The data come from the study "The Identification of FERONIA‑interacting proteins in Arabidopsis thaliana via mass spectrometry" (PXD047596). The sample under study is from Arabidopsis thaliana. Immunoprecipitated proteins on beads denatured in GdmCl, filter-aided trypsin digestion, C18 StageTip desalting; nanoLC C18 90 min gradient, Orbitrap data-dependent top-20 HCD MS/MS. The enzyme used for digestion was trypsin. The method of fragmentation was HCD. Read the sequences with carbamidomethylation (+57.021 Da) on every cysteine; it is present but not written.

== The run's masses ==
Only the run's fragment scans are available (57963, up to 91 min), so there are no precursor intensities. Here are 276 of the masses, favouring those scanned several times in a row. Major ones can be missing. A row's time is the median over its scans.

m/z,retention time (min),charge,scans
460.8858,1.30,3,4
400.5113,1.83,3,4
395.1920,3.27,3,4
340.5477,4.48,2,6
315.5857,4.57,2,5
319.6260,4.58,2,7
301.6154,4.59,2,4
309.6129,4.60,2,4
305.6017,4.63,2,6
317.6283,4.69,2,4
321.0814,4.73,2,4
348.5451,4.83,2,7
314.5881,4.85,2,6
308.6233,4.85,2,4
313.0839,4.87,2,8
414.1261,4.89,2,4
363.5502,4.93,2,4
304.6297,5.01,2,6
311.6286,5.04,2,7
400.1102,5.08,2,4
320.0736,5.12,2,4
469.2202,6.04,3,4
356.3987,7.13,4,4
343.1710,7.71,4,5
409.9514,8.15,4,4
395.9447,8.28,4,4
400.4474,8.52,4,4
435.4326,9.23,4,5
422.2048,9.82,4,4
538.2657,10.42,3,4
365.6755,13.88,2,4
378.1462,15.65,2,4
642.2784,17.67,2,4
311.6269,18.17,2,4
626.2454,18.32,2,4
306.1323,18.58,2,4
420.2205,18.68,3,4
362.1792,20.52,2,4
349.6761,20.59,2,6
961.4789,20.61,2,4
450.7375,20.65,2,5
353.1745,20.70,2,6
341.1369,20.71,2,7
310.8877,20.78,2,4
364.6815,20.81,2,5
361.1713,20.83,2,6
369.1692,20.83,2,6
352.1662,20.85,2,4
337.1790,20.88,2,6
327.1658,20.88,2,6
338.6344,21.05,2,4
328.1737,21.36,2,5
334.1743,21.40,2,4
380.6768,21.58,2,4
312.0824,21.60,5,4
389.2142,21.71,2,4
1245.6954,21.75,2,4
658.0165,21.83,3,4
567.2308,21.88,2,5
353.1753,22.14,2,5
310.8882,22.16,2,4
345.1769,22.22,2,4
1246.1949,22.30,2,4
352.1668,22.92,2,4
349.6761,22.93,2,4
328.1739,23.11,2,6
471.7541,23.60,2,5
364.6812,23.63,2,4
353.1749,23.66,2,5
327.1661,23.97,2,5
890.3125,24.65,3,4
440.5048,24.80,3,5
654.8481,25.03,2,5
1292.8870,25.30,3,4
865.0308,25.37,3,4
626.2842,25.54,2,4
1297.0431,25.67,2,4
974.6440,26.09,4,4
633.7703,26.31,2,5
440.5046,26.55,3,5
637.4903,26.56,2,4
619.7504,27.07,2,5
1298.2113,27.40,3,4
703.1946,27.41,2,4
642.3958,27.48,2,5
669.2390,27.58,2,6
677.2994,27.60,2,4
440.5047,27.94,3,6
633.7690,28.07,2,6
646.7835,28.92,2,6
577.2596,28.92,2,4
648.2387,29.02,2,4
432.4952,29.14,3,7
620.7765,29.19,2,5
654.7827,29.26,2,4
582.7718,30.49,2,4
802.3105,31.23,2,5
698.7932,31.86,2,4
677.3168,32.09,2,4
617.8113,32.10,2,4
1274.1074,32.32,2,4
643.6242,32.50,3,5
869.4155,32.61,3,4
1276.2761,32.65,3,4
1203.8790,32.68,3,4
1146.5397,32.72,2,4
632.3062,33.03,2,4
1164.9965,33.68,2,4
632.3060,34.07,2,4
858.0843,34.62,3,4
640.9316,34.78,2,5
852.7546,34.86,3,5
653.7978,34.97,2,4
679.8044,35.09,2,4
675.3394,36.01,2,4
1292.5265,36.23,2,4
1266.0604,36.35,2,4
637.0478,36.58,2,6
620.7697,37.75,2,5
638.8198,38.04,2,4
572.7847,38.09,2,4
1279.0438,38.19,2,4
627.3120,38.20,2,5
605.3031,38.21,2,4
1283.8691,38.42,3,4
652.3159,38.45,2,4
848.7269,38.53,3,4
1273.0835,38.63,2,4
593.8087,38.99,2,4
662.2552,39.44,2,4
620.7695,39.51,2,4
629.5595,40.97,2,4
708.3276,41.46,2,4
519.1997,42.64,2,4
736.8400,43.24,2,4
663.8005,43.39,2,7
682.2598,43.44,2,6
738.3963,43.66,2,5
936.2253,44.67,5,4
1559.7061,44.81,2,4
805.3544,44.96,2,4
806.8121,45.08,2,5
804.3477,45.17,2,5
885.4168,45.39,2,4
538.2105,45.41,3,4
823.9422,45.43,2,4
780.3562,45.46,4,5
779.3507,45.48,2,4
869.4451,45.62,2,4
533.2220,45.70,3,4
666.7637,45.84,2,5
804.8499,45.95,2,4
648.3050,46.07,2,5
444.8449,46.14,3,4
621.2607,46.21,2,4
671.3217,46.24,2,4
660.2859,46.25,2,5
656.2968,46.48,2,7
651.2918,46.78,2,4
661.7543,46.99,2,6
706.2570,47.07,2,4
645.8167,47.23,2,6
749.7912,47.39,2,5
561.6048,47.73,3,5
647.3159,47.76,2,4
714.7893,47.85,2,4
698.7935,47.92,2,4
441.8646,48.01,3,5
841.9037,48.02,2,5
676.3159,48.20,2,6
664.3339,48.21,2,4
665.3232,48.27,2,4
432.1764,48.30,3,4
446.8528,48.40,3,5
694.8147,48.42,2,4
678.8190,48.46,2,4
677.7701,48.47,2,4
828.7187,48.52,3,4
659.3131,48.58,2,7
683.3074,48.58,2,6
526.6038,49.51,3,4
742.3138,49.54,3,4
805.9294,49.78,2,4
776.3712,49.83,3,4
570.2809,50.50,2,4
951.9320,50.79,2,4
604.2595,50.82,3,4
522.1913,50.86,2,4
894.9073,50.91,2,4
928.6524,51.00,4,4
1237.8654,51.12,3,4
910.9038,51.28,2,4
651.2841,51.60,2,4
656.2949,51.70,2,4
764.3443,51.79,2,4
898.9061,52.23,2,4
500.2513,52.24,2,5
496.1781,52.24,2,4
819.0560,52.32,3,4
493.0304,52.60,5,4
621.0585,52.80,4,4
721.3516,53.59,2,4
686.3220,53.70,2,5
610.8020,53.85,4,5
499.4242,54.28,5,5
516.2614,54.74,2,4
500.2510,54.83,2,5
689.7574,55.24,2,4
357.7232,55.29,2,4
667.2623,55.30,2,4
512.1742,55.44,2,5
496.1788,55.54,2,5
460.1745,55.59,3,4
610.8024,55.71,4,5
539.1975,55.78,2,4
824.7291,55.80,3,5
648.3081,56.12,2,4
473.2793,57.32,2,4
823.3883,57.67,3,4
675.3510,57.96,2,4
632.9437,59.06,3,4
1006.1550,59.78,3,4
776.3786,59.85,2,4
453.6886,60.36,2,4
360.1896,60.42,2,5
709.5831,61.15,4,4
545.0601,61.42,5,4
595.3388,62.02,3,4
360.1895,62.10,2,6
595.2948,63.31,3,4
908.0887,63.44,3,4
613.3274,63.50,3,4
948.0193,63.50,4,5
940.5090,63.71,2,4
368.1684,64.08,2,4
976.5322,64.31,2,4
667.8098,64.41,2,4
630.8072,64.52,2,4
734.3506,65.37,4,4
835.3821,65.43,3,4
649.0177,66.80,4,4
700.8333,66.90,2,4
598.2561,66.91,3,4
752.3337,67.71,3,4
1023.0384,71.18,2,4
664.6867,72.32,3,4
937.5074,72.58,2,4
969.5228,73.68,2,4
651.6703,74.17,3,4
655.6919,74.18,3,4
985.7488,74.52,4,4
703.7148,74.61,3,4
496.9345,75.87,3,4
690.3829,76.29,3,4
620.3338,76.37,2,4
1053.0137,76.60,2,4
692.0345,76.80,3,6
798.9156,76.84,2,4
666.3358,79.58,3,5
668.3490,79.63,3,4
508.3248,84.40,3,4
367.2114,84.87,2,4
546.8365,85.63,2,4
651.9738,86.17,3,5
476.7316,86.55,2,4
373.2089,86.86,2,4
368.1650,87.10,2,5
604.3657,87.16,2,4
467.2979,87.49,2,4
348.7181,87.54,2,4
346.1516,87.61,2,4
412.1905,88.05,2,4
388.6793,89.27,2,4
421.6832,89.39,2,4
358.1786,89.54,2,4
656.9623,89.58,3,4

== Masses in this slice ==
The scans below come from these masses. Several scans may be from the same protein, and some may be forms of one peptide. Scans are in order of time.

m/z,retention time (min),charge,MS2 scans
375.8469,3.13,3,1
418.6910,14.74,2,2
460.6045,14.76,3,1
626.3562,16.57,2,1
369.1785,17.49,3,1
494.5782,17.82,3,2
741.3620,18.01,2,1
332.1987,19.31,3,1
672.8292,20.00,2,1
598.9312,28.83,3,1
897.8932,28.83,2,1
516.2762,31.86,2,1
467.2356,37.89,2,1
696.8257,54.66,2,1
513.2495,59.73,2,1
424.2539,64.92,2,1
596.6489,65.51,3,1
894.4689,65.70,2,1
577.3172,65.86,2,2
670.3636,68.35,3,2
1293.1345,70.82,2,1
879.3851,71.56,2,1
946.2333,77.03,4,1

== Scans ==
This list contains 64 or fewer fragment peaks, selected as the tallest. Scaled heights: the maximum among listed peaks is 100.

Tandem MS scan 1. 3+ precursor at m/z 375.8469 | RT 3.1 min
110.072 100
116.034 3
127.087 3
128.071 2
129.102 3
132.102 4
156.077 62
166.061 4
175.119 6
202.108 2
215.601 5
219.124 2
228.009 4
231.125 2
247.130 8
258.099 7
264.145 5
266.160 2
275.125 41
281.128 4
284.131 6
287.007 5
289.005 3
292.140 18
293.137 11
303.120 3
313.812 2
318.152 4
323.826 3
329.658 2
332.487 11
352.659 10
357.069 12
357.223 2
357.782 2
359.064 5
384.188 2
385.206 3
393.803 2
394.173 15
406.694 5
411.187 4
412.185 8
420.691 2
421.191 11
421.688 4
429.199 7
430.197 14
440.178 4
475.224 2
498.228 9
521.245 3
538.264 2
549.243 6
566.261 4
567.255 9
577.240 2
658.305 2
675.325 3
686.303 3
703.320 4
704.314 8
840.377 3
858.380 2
Peak annotations: 110.072 (immonium H) | 175.119 (y_1) | 247.130 (a_2) | 275.125 (b_2) | 384.188 (a_3) | 394.173 (b_3-H2O) | 412.185 (b_3) | 521.245 (a_4) | 549.243 (b_4) | 658.305 (a_5) | 686.303 (b_5)
Assignment: HHHHHHQR
Certainty: fairly high
Other candidates: nothing close

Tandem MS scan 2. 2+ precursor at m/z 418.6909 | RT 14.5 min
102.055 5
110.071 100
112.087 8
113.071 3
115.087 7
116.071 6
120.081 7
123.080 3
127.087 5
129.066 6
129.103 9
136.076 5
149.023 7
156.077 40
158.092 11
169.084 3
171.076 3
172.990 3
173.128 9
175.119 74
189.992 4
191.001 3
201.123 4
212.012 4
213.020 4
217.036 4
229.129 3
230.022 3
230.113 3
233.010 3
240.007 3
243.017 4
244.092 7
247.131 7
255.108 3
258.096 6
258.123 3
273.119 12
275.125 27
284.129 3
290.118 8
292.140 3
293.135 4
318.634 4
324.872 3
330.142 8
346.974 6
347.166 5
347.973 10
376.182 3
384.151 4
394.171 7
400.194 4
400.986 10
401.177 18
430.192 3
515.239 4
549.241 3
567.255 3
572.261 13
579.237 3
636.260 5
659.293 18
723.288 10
Peak annotations: 112.087 (immonium R-NH3) | 158.092 (y_1-NH3) | 173.128 (a_2) | 175.119 (y_1) | 201.123 (b_2) | 258.123 (y_4-CH4SO++) | 290.118 (y_4++) | 318.634 (y_5++) | 515.239 (y_4-CH4SO) | 572.261 (y_5-CH4SO) | 579.237 (y_4) | 636.260 (y_5) | 659.293 (y_6-CH4SO) | 723.288 (y_6)
Assignment: ISGPCM(+15.99)R
Certainty: fairly high
Other candidates: nothing close

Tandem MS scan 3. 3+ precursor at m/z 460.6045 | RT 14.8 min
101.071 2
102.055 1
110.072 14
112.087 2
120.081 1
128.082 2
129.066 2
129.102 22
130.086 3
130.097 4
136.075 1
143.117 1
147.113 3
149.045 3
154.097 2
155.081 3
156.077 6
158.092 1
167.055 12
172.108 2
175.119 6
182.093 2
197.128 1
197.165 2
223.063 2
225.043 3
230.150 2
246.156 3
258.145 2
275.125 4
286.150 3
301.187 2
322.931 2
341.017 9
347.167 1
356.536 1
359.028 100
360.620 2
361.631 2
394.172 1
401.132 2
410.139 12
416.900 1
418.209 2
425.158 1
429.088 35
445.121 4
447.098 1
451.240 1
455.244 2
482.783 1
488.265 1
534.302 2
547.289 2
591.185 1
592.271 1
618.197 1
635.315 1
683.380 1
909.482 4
Peak annotations: 101.071 (immonium Q) | 102.055 (immonium E) | 110.072 (immonium H) | 129.102 (y_1-H2O) | 130.086 (y_1-NH3) | 147.113 (y_1) | 258.145 (y_2-NH3) | 455.244 (y_8++) | 488.265 (b_9-NH3++) | 683.380 (y_6) | 909.482 (y_8)
Assignment: KLTKPETGHLQK
Certainty: fairly high
Other candidates: nothing close

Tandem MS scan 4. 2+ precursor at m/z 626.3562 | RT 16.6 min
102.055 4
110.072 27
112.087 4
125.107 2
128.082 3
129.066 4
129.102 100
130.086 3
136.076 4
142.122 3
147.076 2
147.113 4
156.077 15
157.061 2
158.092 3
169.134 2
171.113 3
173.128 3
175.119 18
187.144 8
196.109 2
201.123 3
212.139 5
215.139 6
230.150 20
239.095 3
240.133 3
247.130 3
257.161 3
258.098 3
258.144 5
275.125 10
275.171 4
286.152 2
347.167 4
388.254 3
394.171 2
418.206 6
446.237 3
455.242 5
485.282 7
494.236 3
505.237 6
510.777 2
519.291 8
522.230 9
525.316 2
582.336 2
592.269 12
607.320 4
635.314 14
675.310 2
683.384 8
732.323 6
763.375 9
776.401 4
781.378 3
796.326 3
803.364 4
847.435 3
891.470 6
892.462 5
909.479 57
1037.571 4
Compared with scan 3, this peptide measures about 128.09 Da lighter. The peaks in common include that scan's y_1, y_6, y_8 and y_8++.
Peak annotations: 102.055 (immonium E) | 110.072 (immonium H) | 129.102 (y_1-H2O) | 130.086 (y_1-NH3) | 147.113 (y_1) | 187.144 (a_2) | 215.139 (b_2) | 257.161 (y_2-H2O) | 258.144 (y_2-NH3) | 275.171 (y_2) | 388.254 (y_3) | 446.237 (y_8-H2O++) | 455.242 (y_8++) | 510.777 (y_9-NH3++) | 519.291 (y_9++) | 522.230 (int(PETGH)) | 525.316 (y_4) | 582.336 (y_5) | 635.314 (int(PETGHL)) | 683.384 (y_6) | 847.435 (b_8-NH3) | 891.470 (y_8-H2O) | 909.479 (y_8) | 1037.571 (y_9)
Assignment: LTKPETGHLQK
Certainty: high
Other candidates: nothing close

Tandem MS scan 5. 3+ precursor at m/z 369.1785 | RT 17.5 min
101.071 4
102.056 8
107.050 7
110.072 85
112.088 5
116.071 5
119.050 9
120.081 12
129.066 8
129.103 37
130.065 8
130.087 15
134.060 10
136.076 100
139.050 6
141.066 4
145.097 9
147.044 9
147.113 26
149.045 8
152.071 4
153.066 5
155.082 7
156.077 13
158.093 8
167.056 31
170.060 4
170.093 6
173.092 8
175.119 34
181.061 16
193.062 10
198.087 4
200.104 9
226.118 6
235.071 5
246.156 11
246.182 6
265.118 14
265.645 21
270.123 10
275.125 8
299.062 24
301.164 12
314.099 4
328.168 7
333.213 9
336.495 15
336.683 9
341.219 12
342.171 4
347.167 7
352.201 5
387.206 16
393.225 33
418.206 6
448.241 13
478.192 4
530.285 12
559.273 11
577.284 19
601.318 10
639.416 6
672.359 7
Peak annotations: 110.072 (immonium H) | 112.088 (immonium R-NH3) | 120.081 (immonium F) | 158.093 (y_1-NH3) | 175.119 (y_1) | 198.087 (b_2-CH4SO) | 246.156 (y_2) | 265.645 (y_4++) | 301.164 (y_5++) | 328.168 (y_6-NH3++) | 336.683 (y_6++) | 387.206 (y_7++) | 393.225 (y_3) | 530.285 (y_4) | 601.318 (y_5) | 672.359 (y_6)
Assignment: NM(+15.99)ATAAHFAR
Certainty: high
Other candidates: nothing close

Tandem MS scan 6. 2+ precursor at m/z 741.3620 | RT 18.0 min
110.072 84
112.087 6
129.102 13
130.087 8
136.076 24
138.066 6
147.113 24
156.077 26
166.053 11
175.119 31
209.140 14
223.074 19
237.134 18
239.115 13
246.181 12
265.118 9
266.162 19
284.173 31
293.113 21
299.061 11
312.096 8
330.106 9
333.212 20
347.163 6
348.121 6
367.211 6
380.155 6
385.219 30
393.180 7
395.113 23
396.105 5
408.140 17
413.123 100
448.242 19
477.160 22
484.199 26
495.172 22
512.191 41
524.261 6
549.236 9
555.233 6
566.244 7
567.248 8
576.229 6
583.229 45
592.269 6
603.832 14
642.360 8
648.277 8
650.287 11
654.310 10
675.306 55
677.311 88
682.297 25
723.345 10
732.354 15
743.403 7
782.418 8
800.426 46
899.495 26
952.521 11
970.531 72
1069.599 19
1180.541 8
Peak annotations: 110.072 (immonium H) | 129.102 (y_1-H2O) | 130.087 (y_1-NH3) | 147.113 (y_1) | 209.140 (int(HV-CO)) | 237.134 (int(HV)) | 239.115 (int(TH)) | 266.162 (y_2-H2O) | 284.173 (y_2) | 367.211 (y_3-H2O) | 385.219 (y_3) | 395.113 (b_3-H2O) | 413.123 (b_3) | 484.199 (a_4) | 512.191 (b_4) | 555.233 (a_5) | 583.229 (b_5) | 603.832 (y_12++) | 642.360 (y_6) | 682.297 (b_6) | 732.354 (prec-H2O++) | 743.403 (y_7) | 782.418 (y_8-H2O) | 800.426 (y_8) | 899.495 (y_9) | 952.521 (y_10-H2O) | 970.531 (y_10) | 1069.599 (y_11) | 1180.541 (b_12-H2O)
Assignment: CDHVAVGTGTVTHK
Certainty: high
Other candidates: nothing close

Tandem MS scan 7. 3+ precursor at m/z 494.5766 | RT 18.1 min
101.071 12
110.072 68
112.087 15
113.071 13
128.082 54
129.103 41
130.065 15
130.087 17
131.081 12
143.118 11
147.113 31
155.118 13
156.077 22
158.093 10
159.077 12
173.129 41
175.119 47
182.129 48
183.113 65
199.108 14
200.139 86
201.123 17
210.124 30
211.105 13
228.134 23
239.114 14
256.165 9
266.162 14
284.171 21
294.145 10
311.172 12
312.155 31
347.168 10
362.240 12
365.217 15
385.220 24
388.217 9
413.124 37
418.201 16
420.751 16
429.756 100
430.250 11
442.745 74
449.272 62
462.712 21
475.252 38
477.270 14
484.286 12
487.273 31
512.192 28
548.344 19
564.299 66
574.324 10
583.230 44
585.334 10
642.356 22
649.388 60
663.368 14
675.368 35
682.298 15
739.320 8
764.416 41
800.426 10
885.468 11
The same neutral mass as scan 6, in a different charge state and at about the same time. The peaks in common include that scan's b_4, b_5, b_6, y_1, y_2, y_3, y_6 and y_8.
Peak annotations: 110.072 (immonium H) | 129.103 (y_1-H2O) | 130.087 (y_1-NH3) | 147.113 (y_1) | 228.134 (int(AVG)) | 266.162 (y_2-H2O) | 284.171 (y_2) | 385.220 (y_3) | 413.124 (b_3) | 484.286 (y_4) | 512.192 (b_4) | 583.230 (b_5) | 585.334 (y_5) | 642.356 (y_6) | 682.298 (b_6) | 739.320 (b_7) | 800.426 (y_8)
Assignment: CDHVAVGTGTVTHK
Certainty: high
Other candidates: nothing close

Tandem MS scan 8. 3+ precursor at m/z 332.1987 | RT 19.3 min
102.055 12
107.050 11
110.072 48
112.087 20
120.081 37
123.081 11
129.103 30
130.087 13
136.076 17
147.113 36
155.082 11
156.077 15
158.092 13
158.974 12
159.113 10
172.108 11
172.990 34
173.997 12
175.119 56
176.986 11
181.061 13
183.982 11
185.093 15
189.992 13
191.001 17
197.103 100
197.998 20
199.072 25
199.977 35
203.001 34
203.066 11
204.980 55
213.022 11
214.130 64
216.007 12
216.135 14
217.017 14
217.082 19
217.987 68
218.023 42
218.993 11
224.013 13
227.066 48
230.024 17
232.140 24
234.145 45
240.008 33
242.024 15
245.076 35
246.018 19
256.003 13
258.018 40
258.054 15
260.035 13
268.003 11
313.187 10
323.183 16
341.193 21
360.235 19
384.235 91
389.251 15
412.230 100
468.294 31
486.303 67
Peak annotations: 112.087 (immonium R-NH3) | 158.092 (y_1-NH3) | 175.119 (y_1) | 323.183 (b_3-H2O) | 341.193 (b_3) | 384.235 (a_4) | 389.251 (y_3) | 412.230 (b_4) | 468.294 (y_4-H2O) | 486.303 (y_4)
Assignment: RPSAPPTLR
Certainty: high
Other candidates: nothing close

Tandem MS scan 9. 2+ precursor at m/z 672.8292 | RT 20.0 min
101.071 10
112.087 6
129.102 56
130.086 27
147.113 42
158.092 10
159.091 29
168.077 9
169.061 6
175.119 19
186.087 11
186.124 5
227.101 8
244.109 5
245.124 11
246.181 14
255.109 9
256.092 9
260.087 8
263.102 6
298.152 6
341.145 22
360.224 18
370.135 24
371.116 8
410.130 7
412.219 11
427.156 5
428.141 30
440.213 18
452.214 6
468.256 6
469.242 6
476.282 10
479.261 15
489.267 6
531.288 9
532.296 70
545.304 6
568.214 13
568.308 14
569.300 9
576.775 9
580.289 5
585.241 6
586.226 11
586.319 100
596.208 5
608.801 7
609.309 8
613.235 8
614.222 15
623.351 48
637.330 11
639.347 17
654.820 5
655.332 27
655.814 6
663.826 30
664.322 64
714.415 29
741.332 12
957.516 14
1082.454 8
Peak annotations: 101.071 (a_1) | 129.102 (y_1-H2O) | 130.086 (y_1-NH3) | 147.113 (y_1) | 158.092 (a_2) | 159.091 (immonium W) | 168.077 (b_2-H2O) | 169.061 (b_2-NH3) | 186.087 (b_2) | 227.101 (int(PE)) | 244.109 (int(GW)) | 245.124 (a_3) | 246.181 (y_2) | 255.109 (b_3-H2O) | 256.092 (b_3-NH3) | 260.087 (int(GSD)) | 341.145 (int(PEN)) | 360.224 (y_3) | 370.135 (b_4-H2O) | 371.116 (b_4-NH3) | 427.156 (b_5-H2O) | 428.141 (b_5-NH3) | 440.213 (int(PENV)) | 469.242 (int(KPEN)) | 479.261 (y_8++) | 489.267 (y_4) | 568.308 (y_5-H2O) | 580.289 (y_10++) | 586.319 (y_5) | 608.801 (y_11++) | 609.309 (y_11++ iso1) | 613.235 (b_6-H2O) | 614.222 (b_6-NH3) | 663.826 (prec-H2O++) | 664.322 (prec-NH3++) | 714.415 (y_6) | 741.332 (b_7-H2O) | 957.516 (y_8) | 1082.454 (b_10-NH3)
Assignment: QGSDGWKPENVK
Certainty: high
Other candidates: nothing close

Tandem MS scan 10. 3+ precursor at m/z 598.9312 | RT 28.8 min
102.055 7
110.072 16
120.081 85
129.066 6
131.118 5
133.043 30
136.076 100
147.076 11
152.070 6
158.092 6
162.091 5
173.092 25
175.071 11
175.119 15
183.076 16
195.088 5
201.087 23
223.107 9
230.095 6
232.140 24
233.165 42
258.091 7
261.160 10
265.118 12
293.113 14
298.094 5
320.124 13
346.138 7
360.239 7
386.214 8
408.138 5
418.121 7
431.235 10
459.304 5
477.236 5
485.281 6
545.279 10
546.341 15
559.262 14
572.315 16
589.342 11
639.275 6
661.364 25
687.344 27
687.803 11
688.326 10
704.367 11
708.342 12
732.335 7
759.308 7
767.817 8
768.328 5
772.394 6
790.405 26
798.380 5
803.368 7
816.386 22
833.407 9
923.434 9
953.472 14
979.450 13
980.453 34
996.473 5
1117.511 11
Peak annotations: 110.072 (immonium H) | 120.081 (immonium F) | 133.043 (immonium C(cam)) | 136.076 (immonium Y) | 158.092 (y_1-NH3) | 175.119 (y_1) | 195.088 (int(HG)) | 230.095 (int(CP-CO)) | 232.140 (y_2) | 233.165 (a_2) | 258.091 (int(CP)) | 261.160 (b_2) | 298.094 (int(CH)) | 418.121 (int(CPC)) | 431.235 (y_4) | 545.279 (y_5) | 559.262 (y_10++) | 639.275 (y_11++) | 687.803 (y_12++) | 708.342 (y_6) | 759.308 (y_13-NH3++) | 767.817 (y_13++) | 923.434 (y_8) | 980.453 (y_9) | 1117.511 (y_10)
Assignment: FLCPCHGSQYNAQGR
Certainty: high
Other candidates: nothing close

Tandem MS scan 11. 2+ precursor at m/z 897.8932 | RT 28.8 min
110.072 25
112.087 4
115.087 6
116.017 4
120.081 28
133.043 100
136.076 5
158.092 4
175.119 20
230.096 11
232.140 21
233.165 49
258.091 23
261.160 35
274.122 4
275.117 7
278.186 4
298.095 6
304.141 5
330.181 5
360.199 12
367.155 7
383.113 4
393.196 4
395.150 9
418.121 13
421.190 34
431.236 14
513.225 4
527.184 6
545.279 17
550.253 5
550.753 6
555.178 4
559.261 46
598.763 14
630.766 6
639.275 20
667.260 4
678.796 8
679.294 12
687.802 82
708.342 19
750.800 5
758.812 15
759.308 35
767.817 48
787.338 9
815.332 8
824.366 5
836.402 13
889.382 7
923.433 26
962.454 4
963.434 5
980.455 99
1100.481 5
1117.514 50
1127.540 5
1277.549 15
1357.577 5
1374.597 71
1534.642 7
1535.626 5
The same neutral mass as scan 10, in a different charge state and at about the same time. Shared peaks include scan 10's y_6, y_8, y_9, y_10, y_10++, y_11++, y_12++ and y_13++.
Peak annotations: 110.072 (immonium H) | 112.087 (immonium R-NH3) | 120.081 (immonium F) | 133.043 (immonium C(cam)) | 136.076 (immonium Y) | 158.092 (y_1-NH3) | 175.119 (y_1) | 230.096 (int(CP-CO)) | 232.140 (y_2) | 233.165 (a_2) | 258.091 (int(CP)) | 261.160 (b_2) | 274.122 (int(LC)) | 298.095 (int(CH)) | 360.199 (y_3) | 393.196 (a_3) | 395.150 (int(PCH)) | 418.121 (int(CPC)) | 421.190 (b_3) | 431.236 (y_4) | 545.279 (y_5) | 550.253 (y_10-H2O++) | 550.753 (y_10-NH3++) | 555.178 (int(CPCH)) | 559.261 (y_10++) | 630.766 (y_11-NH3++) | 639.275 (y_11++) | 667.260 (int(PCHGSQ)) | 678.796 (y_12-H2O++) | 679.294 (y_12-NH3++) | 687.802 (y_12++) | 708.342 (y_6) | 758.812 (y_13-H2O++) | 759.308 (y_13-NH3++) | 767.817 (y_13++) | 787.338 (a_6) | 815.332 (b_6) | 824.366 (y_14++) | 836.402 (y_7) | 889.382 (prec-NH3++) | 923.433 (y_8) | 963.434 (y_9-NH3) | 980.455 (y_9) | 1100.481 (y_10-NH3) | 1117.514 (y_10) | 1277.549 (y_11) | 1357.577 (y_12-NH3) | 1374.597 (y_12)
Assignment: FLCPCHGSQYNAQGR
Certainty: high
Other candidates: nothing close

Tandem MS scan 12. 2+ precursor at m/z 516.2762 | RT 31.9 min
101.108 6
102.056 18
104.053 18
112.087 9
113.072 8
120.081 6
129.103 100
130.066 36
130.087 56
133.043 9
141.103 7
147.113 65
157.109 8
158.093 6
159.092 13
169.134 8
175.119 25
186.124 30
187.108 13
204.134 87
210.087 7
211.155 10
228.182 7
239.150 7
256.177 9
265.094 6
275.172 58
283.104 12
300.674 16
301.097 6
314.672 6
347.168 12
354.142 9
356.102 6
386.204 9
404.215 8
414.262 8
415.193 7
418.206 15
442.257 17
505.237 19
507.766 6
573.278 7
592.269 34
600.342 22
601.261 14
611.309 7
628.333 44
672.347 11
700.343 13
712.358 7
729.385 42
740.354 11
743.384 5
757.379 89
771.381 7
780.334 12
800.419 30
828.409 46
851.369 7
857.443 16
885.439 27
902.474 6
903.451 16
Peak annotations: 101.108 (immonium K) | 102.056 (immonium E) | 112.087 (immonium R-NH3) | 129.103 (y_1-H2O) | 130.087 (y_1-NH3) | 147.113 (y_1) | 159.092 (immonium W) | 186.124 (y_2-H2O) | 187.108 (y_2-NH3) | 204.134 (y_2) | 228.182 (a_2) | 239.150 (b_2-NH3) | 256.177 (b_2) | 275.172 (y_3) | 314.672 (b_4++) | 386.204 (y_4-H2O) | 404.215 (y_4) | 414.262 (a_3) | 442.257 (b_3) | 507.766 (prec-NH3++) | 600.342 (a_4) | 611.309 (b_4-NH3) | 628.333 (b_4) | 729.385 (a_5) | 740.354 (b_5-NH3) | 757.379 (b_5) | 800.419 (a_6) | 828.409 (b_6) | 857.443 (a_7) | 885.439 (b_7)
Assignment: RVWWEAGK
Certainty: high
Other candidates: nothing close

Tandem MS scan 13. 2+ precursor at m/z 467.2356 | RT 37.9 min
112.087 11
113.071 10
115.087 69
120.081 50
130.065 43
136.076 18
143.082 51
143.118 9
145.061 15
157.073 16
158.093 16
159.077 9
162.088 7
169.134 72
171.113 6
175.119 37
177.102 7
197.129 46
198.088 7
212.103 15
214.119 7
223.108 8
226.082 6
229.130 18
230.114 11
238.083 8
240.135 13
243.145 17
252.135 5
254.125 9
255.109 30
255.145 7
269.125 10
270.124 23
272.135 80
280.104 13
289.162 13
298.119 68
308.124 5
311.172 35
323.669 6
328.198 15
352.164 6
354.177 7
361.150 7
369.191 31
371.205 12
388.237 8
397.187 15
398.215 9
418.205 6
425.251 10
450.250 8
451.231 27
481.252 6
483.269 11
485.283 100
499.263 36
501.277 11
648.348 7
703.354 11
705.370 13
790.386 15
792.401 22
Peak annotations: 112.087 (immonium R-NH3) | 115.087 (a_2) | 143.082 (b_2) | 158.093 (y_1-NH3) | 175.119 (y_1) | 212.103 (b_3-H2O) | 230.114 (b_3) | 269.125 (b_4-H2O) | 272.135 (y_2-NH3) | 289.162 (y_2) | 323.669 (y_5++) | 703.354 (y_6) | 790.386 (y_7)
Assignment: AASGSRNNR as its M+1 isotope
Certainty: high
Other candidates: nothing close

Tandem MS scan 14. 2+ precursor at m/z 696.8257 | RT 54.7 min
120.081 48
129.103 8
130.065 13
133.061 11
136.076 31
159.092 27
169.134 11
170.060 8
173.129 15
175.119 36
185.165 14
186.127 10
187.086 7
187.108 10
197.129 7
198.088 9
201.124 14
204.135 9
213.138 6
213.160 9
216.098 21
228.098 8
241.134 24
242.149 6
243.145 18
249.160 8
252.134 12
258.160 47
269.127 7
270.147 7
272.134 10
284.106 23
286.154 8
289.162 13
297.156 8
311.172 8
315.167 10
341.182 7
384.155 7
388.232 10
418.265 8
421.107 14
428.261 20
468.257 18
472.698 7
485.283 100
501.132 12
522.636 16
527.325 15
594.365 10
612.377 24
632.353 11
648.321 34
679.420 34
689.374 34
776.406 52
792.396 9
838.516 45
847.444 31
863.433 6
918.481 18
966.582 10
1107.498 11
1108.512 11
Peak annotations: 129.103 (y_1-H2O) | 159.092 (immonium W) | 187.108 (y_2-NH3) | 204.135 (y_2) | 258.160 (a_2) | 286.154 (b_2) | 418.265 (y_4) | 792.396 (y_8) | 863.433 (y_9) | 1107.498 (y_11)
Assignment: WVDEAGGMETLGK
Certainty: fairly high
Other candidates: nothing close

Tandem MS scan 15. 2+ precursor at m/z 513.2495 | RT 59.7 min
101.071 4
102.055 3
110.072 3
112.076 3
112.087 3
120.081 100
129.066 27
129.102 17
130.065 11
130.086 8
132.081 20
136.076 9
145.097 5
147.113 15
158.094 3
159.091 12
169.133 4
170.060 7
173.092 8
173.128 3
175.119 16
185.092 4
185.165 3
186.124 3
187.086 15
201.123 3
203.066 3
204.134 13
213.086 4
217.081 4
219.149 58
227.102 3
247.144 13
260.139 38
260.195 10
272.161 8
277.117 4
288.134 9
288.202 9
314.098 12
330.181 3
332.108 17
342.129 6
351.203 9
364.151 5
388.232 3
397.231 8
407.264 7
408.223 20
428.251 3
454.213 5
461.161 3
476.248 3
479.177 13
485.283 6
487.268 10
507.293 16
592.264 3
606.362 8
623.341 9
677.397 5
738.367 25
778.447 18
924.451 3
Peak annotations: 102.055 (immonium E) | 120.081 (immonium F) | 129.102 (y_1-H2O) | 130.086 (y_1-NH3) | 147.113 (y_1) | 159.091 (immonium W) | 260.139 (a_2) | 260.195 (y_2) | 288.134 (b_2) | 314.098 (int(DSE-H2O)) | 332.108 (int(DSE)) | 364.151 (int(SEF)) | 407.264 (y_3) | 454.213 (y_7-NH3++) | 479.177 (int(DSEF)) | 623.341 (y_5) | 738.367 (y_6) | 924.451 (y_7)
Assignment: TWDSEFIK
Certainty: high
Other candidates: nothing close
Likely co-fragmented peptide: FVTAVVGFGK [z=2] - 204.134 (y_2) | 247.144 (b_2) | 351.203 (y_3) | 408.223 (y_4) | 507.293 (y_5) | 606.362 (y_6) | 677.397 (y_7) | 778.447 (y_8)

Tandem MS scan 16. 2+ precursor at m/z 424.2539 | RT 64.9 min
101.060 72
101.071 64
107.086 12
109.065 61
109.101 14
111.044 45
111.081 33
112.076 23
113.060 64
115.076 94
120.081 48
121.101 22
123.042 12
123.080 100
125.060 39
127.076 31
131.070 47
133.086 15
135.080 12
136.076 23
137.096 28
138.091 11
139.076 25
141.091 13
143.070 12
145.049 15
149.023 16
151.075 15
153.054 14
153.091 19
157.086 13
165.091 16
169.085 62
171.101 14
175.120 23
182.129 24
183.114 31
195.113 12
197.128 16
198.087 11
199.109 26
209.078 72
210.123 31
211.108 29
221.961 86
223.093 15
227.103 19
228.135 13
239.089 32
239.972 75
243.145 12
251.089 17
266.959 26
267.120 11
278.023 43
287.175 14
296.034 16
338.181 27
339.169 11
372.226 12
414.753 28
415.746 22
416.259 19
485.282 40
Peak annotations: no ion series assigned
Assignment: no confident match

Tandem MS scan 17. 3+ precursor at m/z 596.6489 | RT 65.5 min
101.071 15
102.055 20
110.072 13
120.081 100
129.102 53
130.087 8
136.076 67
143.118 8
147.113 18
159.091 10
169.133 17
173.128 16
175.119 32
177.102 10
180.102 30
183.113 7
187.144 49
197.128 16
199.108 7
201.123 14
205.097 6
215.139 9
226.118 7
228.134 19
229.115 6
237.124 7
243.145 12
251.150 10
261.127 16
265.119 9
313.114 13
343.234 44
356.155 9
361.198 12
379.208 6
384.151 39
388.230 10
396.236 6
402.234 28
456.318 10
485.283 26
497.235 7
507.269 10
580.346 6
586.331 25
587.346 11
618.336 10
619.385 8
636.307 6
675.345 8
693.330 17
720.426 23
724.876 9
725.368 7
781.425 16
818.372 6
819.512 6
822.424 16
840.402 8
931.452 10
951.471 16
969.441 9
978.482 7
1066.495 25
Peak annotations: 101.071 (immonium Q) | 102.055 (immonium E) | 110.072 (immonium H) | 120.081 (immonium F) | 129.102 (y_1-H2O) | 130.087 (y_1-NH3) | 136.076 (immonium Y) | 147.113 (y_1) | 251.150 (b_2) | 343.234 (y_3) | 361.198 (b_3-H2O) | 379.208 (b_3) | 456.318 (y_4) | 507.269 (b_4) | 619.385 (y_5) | 636.307 (b_5) | 693.330 (b_6) | 720.426 (y_6) | 840.402 (b_7) | 969.441 (b_8)
Assignment: HLQQEGFEVTYLPVK
Certainty: high
Other candidates: nothing close

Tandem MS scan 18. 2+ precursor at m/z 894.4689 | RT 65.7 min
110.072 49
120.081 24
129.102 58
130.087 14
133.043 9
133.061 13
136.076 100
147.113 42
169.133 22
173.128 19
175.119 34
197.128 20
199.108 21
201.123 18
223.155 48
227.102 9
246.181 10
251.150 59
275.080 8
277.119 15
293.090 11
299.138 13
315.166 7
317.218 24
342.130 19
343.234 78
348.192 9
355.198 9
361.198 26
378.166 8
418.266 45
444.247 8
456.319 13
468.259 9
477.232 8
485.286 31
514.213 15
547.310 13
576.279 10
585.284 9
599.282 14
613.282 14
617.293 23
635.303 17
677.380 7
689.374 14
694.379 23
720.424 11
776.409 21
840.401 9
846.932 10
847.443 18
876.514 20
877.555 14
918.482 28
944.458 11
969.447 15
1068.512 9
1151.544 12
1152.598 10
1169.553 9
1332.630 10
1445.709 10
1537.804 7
Same neutral mass as scan 17, in a different charge state and at about the same time. The peaks in common include scan 17's b_2, b_7, b_8, y_1, y_3, y_4 and y_6.
Peak annotations: 110.072 (immonium H) | 120.081 (immonium F) | 129.102 (y_1-H2O) | 130.087 (y_1-NH3) | 136.076 (immonium Y) | 147.113 (y_1) | 169.133 (int(PV-CO)) | 173.128 (int(VT-CO)) | 197.128 (int(PV)) | 201.123 (int(VT)) | 223.155 (a_2) | 246.181 (y_2) | 251.150 (b_2) | 277.119 (int(FE)) | 343.234 (y_3) | 361.198 (b_3-H2O) | 456.319 (y_4) | 477.232 (int(FEVT)) | 576.279 (b_10-H2O++) | 585.284 (b_10++) | 720.424 (y_6) | 840.401 (b_7) | 969.447 (b_8) | 1068.512 (b_9) | 1151.544 (b_10-H2O) | 1169.553 (b_10) | 1332.630 (b_11) | 1445.709 (b_12) | 1537.804 (y_13)
Assignment: HLQQEGFEVTYLPVK
Certainty: high
Other candidates: nothing close

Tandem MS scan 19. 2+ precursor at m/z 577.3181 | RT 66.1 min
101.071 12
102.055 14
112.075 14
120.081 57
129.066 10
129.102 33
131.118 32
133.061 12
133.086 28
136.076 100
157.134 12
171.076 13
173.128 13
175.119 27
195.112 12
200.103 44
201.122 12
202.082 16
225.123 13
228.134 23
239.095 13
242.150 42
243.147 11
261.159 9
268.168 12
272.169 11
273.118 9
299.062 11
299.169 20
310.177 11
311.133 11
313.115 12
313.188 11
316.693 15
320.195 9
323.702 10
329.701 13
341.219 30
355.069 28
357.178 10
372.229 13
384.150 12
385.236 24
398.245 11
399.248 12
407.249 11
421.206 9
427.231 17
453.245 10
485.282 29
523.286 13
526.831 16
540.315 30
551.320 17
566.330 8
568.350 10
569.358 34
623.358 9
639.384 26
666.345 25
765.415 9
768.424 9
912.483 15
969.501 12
Peak annotations: 101.071 (immonium Q) | 120.081 (immonium F) | 129.102 (y_1-H2O) | 136.076 (immonium Y) | 225.123 (b_2-NH3) | 242.150 (b_2) | 310.177 (y_2) | 357.178 (int(N(+0.98)LQ)) | 421.206 (y_3-NH3) | 551.320 (y_4) | 666.345 (y_5) | 765.415 (y_6) | 912.483 (y_7)
Assignment: LQFVN(+0.98)LQYK
Certainty: fairly high
Other candidates: nothing close

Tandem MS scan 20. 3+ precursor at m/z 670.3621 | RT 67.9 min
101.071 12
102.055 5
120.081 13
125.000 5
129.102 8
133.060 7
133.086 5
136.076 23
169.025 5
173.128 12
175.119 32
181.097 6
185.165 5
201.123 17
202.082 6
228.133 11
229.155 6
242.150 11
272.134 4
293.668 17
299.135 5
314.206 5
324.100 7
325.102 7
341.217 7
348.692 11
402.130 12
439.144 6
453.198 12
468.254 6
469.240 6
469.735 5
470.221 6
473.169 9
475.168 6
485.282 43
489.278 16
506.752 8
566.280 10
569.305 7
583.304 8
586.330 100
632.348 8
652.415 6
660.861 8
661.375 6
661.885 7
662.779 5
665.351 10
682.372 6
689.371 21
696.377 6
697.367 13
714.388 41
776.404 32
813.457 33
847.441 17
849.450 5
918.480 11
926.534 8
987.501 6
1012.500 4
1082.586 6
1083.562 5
Peak annotations: no ion series assigned
Assignment: unidentified

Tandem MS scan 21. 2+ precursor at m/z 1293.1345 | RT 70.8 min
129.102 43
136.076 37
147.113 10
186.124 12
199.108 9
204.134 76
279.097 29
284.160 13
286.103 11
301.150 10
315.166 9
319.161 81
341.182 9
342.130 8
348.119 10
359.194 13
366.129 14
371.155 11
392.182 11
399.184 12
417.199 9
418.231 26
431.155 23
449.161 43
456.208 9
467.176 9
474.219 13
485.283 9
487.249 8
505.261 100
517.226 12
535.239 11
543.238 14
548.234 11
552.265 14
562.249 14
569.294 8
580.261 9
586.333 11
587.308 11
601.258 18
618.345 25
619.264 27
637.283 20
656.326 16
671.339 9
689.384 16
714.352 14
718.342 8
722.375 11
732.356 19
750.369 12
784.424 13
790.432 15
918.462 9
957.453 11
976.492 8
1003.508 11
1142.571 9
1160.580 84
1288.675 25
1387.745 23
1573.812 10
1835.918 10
Peak annotations: 129.102 (y_1-H2O) | 136.076 (immonium Y) | 147.113 (y_1) | 186.124 (y_2-H2O) | 204.134 (y_2) | 279.097 (b_2) | 301.150 (y_3-H2O) | 319.161 (y_3) | 348.119 (b_3-H2O) | 359.194 (int(STLG)) | 366.129 (b_3) | 371.155 (int(PSGE)) | 417.199 (int(DSTL)) | 418.231 (y_4) | 467.176 (b_4) | 487.249 (y_5-H2O) | 505.261 (y_5) | 543.238 (int(PSGETA)) | 552.265 (a_5) | 562.249 (b_5-H2O) | 580.261 (b_5) | 618.345 (y_6) | 637.283 (b_6) | 689.384 (y_7) | 722.375 (a_7) | 732.356 (b_7-H2O) | 750.369 (b_7) | 790.432 (y_8) | 918.462 (y_18++) | 976.492 (y_10) | 1003.508 (y_20++) | 1142.571 (y_12-H2O) | 1160.580 (y_12) | 1288.675 (y_13) | 1387.745 (y_14) | 1573.812 (y_16) | 1835.918 (y_18)
Assignment: YDSTLGIFDADVKPSGETAISVDGK
Certainty: high
Other candidates: nothing close

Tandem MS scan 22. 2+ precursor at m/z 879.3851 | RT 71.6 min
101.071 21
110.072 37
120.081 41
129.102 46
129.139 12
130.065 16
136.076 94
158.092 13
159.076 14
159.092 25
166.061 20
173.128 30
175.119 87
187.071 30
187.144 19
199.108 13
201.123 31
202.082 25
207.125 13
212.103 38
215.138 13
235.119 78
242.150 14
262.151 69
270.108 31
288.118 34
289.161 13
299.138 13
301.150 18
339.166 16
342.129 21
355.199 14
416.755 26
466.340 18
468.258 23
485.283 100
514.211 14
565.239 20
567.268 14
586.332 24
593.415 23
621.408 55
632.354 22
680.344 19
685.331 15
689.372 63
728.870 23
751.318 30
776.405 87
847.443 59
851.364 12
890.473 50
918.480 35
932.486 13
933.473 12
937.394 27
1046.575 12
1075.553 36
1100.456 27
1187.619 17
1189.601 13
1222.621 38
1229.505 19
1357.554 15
Peak annotations: 101.071 (immonium Q) | 136.076 (immonium Y) | 158.092 (y_1-NH3) | 159.076 (a_2) | 159.092 (immonium W) | 175.119 (y_1) | 187.071 (b_2) | 270.108 (b_3-H2O) | 288.118 (b_3) | 565.239 (y_4) | 751.318 (y_5) | 937.394 (y_6) | 1100.456 (y_7) | 1229.505 (y_8) | 1357.554 (y_9)
Assignment: GETLQEYWWCTER
Certainty: high
Other candidates: nothing close

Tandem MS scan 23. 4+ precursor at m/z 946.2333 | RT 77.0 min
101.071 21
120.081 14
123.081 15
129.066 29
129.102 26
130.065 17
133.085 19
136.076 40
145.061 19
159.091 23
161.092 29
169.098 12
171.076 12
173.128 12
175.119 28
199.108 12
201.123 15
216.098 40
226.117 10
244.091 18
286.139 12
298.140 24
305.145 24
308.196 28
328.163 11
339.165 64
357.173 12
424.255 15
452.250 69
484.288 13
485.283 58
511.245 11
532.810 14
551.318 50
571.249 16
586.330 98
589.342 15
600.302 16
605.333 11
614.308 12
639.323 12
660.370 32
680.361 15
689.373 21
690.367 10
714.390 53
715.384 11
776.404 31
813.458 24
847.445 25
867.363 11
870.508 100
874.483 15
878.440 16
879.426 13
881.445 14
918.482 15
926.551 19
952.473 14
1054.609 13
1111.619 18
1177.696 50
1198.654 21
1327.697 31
Peak annotations: 120.081 (immonium F) | 136.076 (immonium Y) | 159.091 (immonium W) | 161.092 (y_2) | 216.098 (int(SGA)) | 244.091 (int(AGD)) | 286.139 (int(GDL)) | 298.140 (int(PAE)) | 305.145 (y_4) | 308.196 (int(PLP)) | 484.288 (b_9++) | 532.810 (b_10++) | 571.249 (int(PAEWS)) | 589.342 (b_5) | 605.333 (int(PPLPAE)) | 614.308 (y_7-H2O) | 660.370 (b_6) | 870.508 (b_8) | 874.483 (b_16++) | 1177.696 (b_11)
Assignment: KPTVYAPLPPLPAEWSPFTLASDDGGAATAAGDLVSGAA
Certainty: low
Other candidates: nothing close

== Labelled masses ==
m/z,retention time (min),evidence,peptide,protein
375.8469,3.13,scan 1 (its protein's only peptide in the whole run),HHHHHHQR,MFO20.3 (rests on one peptide)
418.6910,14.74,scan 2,ISGPCM(+15.99)R,ATS3A
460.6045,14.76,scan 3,KLTKPETGHLQK,RPL3A
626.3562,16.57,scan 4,LTKPETGHLQK,RPL3A
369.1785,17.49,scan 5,NM(+15.99)ATAAHFAR,At2g21390
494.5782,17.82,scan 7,CDHVAVGTGTVTHK,CHLP
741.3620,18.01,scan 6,CDHVAVGTGTVTHK,CHLP
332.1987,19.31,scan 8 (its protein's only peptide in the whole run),RPSAPPTLR,OHP2 (rests on one peptide)
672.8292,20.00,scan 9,QGSDGWKPENVK,ATS3A
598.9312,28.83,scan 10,FLCPCHGSQYNAQGR,petC
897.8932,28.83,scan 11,FLCPCHGSQYNAQGR,petC
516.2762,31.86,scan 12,RVWWEAGK,RPL28
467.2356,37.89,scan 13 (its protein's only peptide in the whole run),AASGSRNNR as its M+1 isotope,Alpha/beta-Hydrolases superfamily protein (A0A178WM87) (rests on one peptide)
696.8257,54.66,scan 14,WVDEAGGMETLGK,"Ribulose bisphosphate carboxylase/oxygenase activase, chloroplastic (A0A5S9WTY3)"
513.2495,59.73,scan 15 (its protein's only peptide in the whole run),TWDSEFIK,SKP1B (rests on one peptide)
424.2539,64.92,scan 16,no label,-
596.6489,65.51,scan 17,HLQQEGFEVTYLPVK,NIFS1
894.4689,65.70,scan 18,HLQQEGFEVTYLPVK,NIFS1
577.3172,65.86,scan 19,LQFVN(+0.98)LQYK,RPL28
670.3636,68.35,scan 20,no label,-
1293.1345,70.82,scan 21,YDSTLGIFDADVKPSGETAISVDGK,GAPA1
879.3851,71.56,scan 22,GETLQEYWWCTER,SAHH1 (or a close relative)
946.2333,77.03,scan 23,KPTVYAPLPPLPAEWSPFTLASDDGGAATAAGDLVSGAA (uncertain),"PSRP6, if the peptide is right"

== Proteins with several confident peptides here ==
- Scans 2 and 9: 2 peptides of Embryo-specific protein ATS3A (ATS3A, Q681K2). These scans cover residues 103-109 and 119-130 of its 179 residues.
- Scans 3 and 4: 2 peptides of Large ribosomal subunit protein uL3c (RPL3A, Q9SKX4). These scans cover residues 114-125 of its 271 residues.
- Scans 12 and 19: 2 peptides of Large ribosomal subunit protein bL28c (RPL28, O22795). These scans cover residues 93-109 of its 143 residues.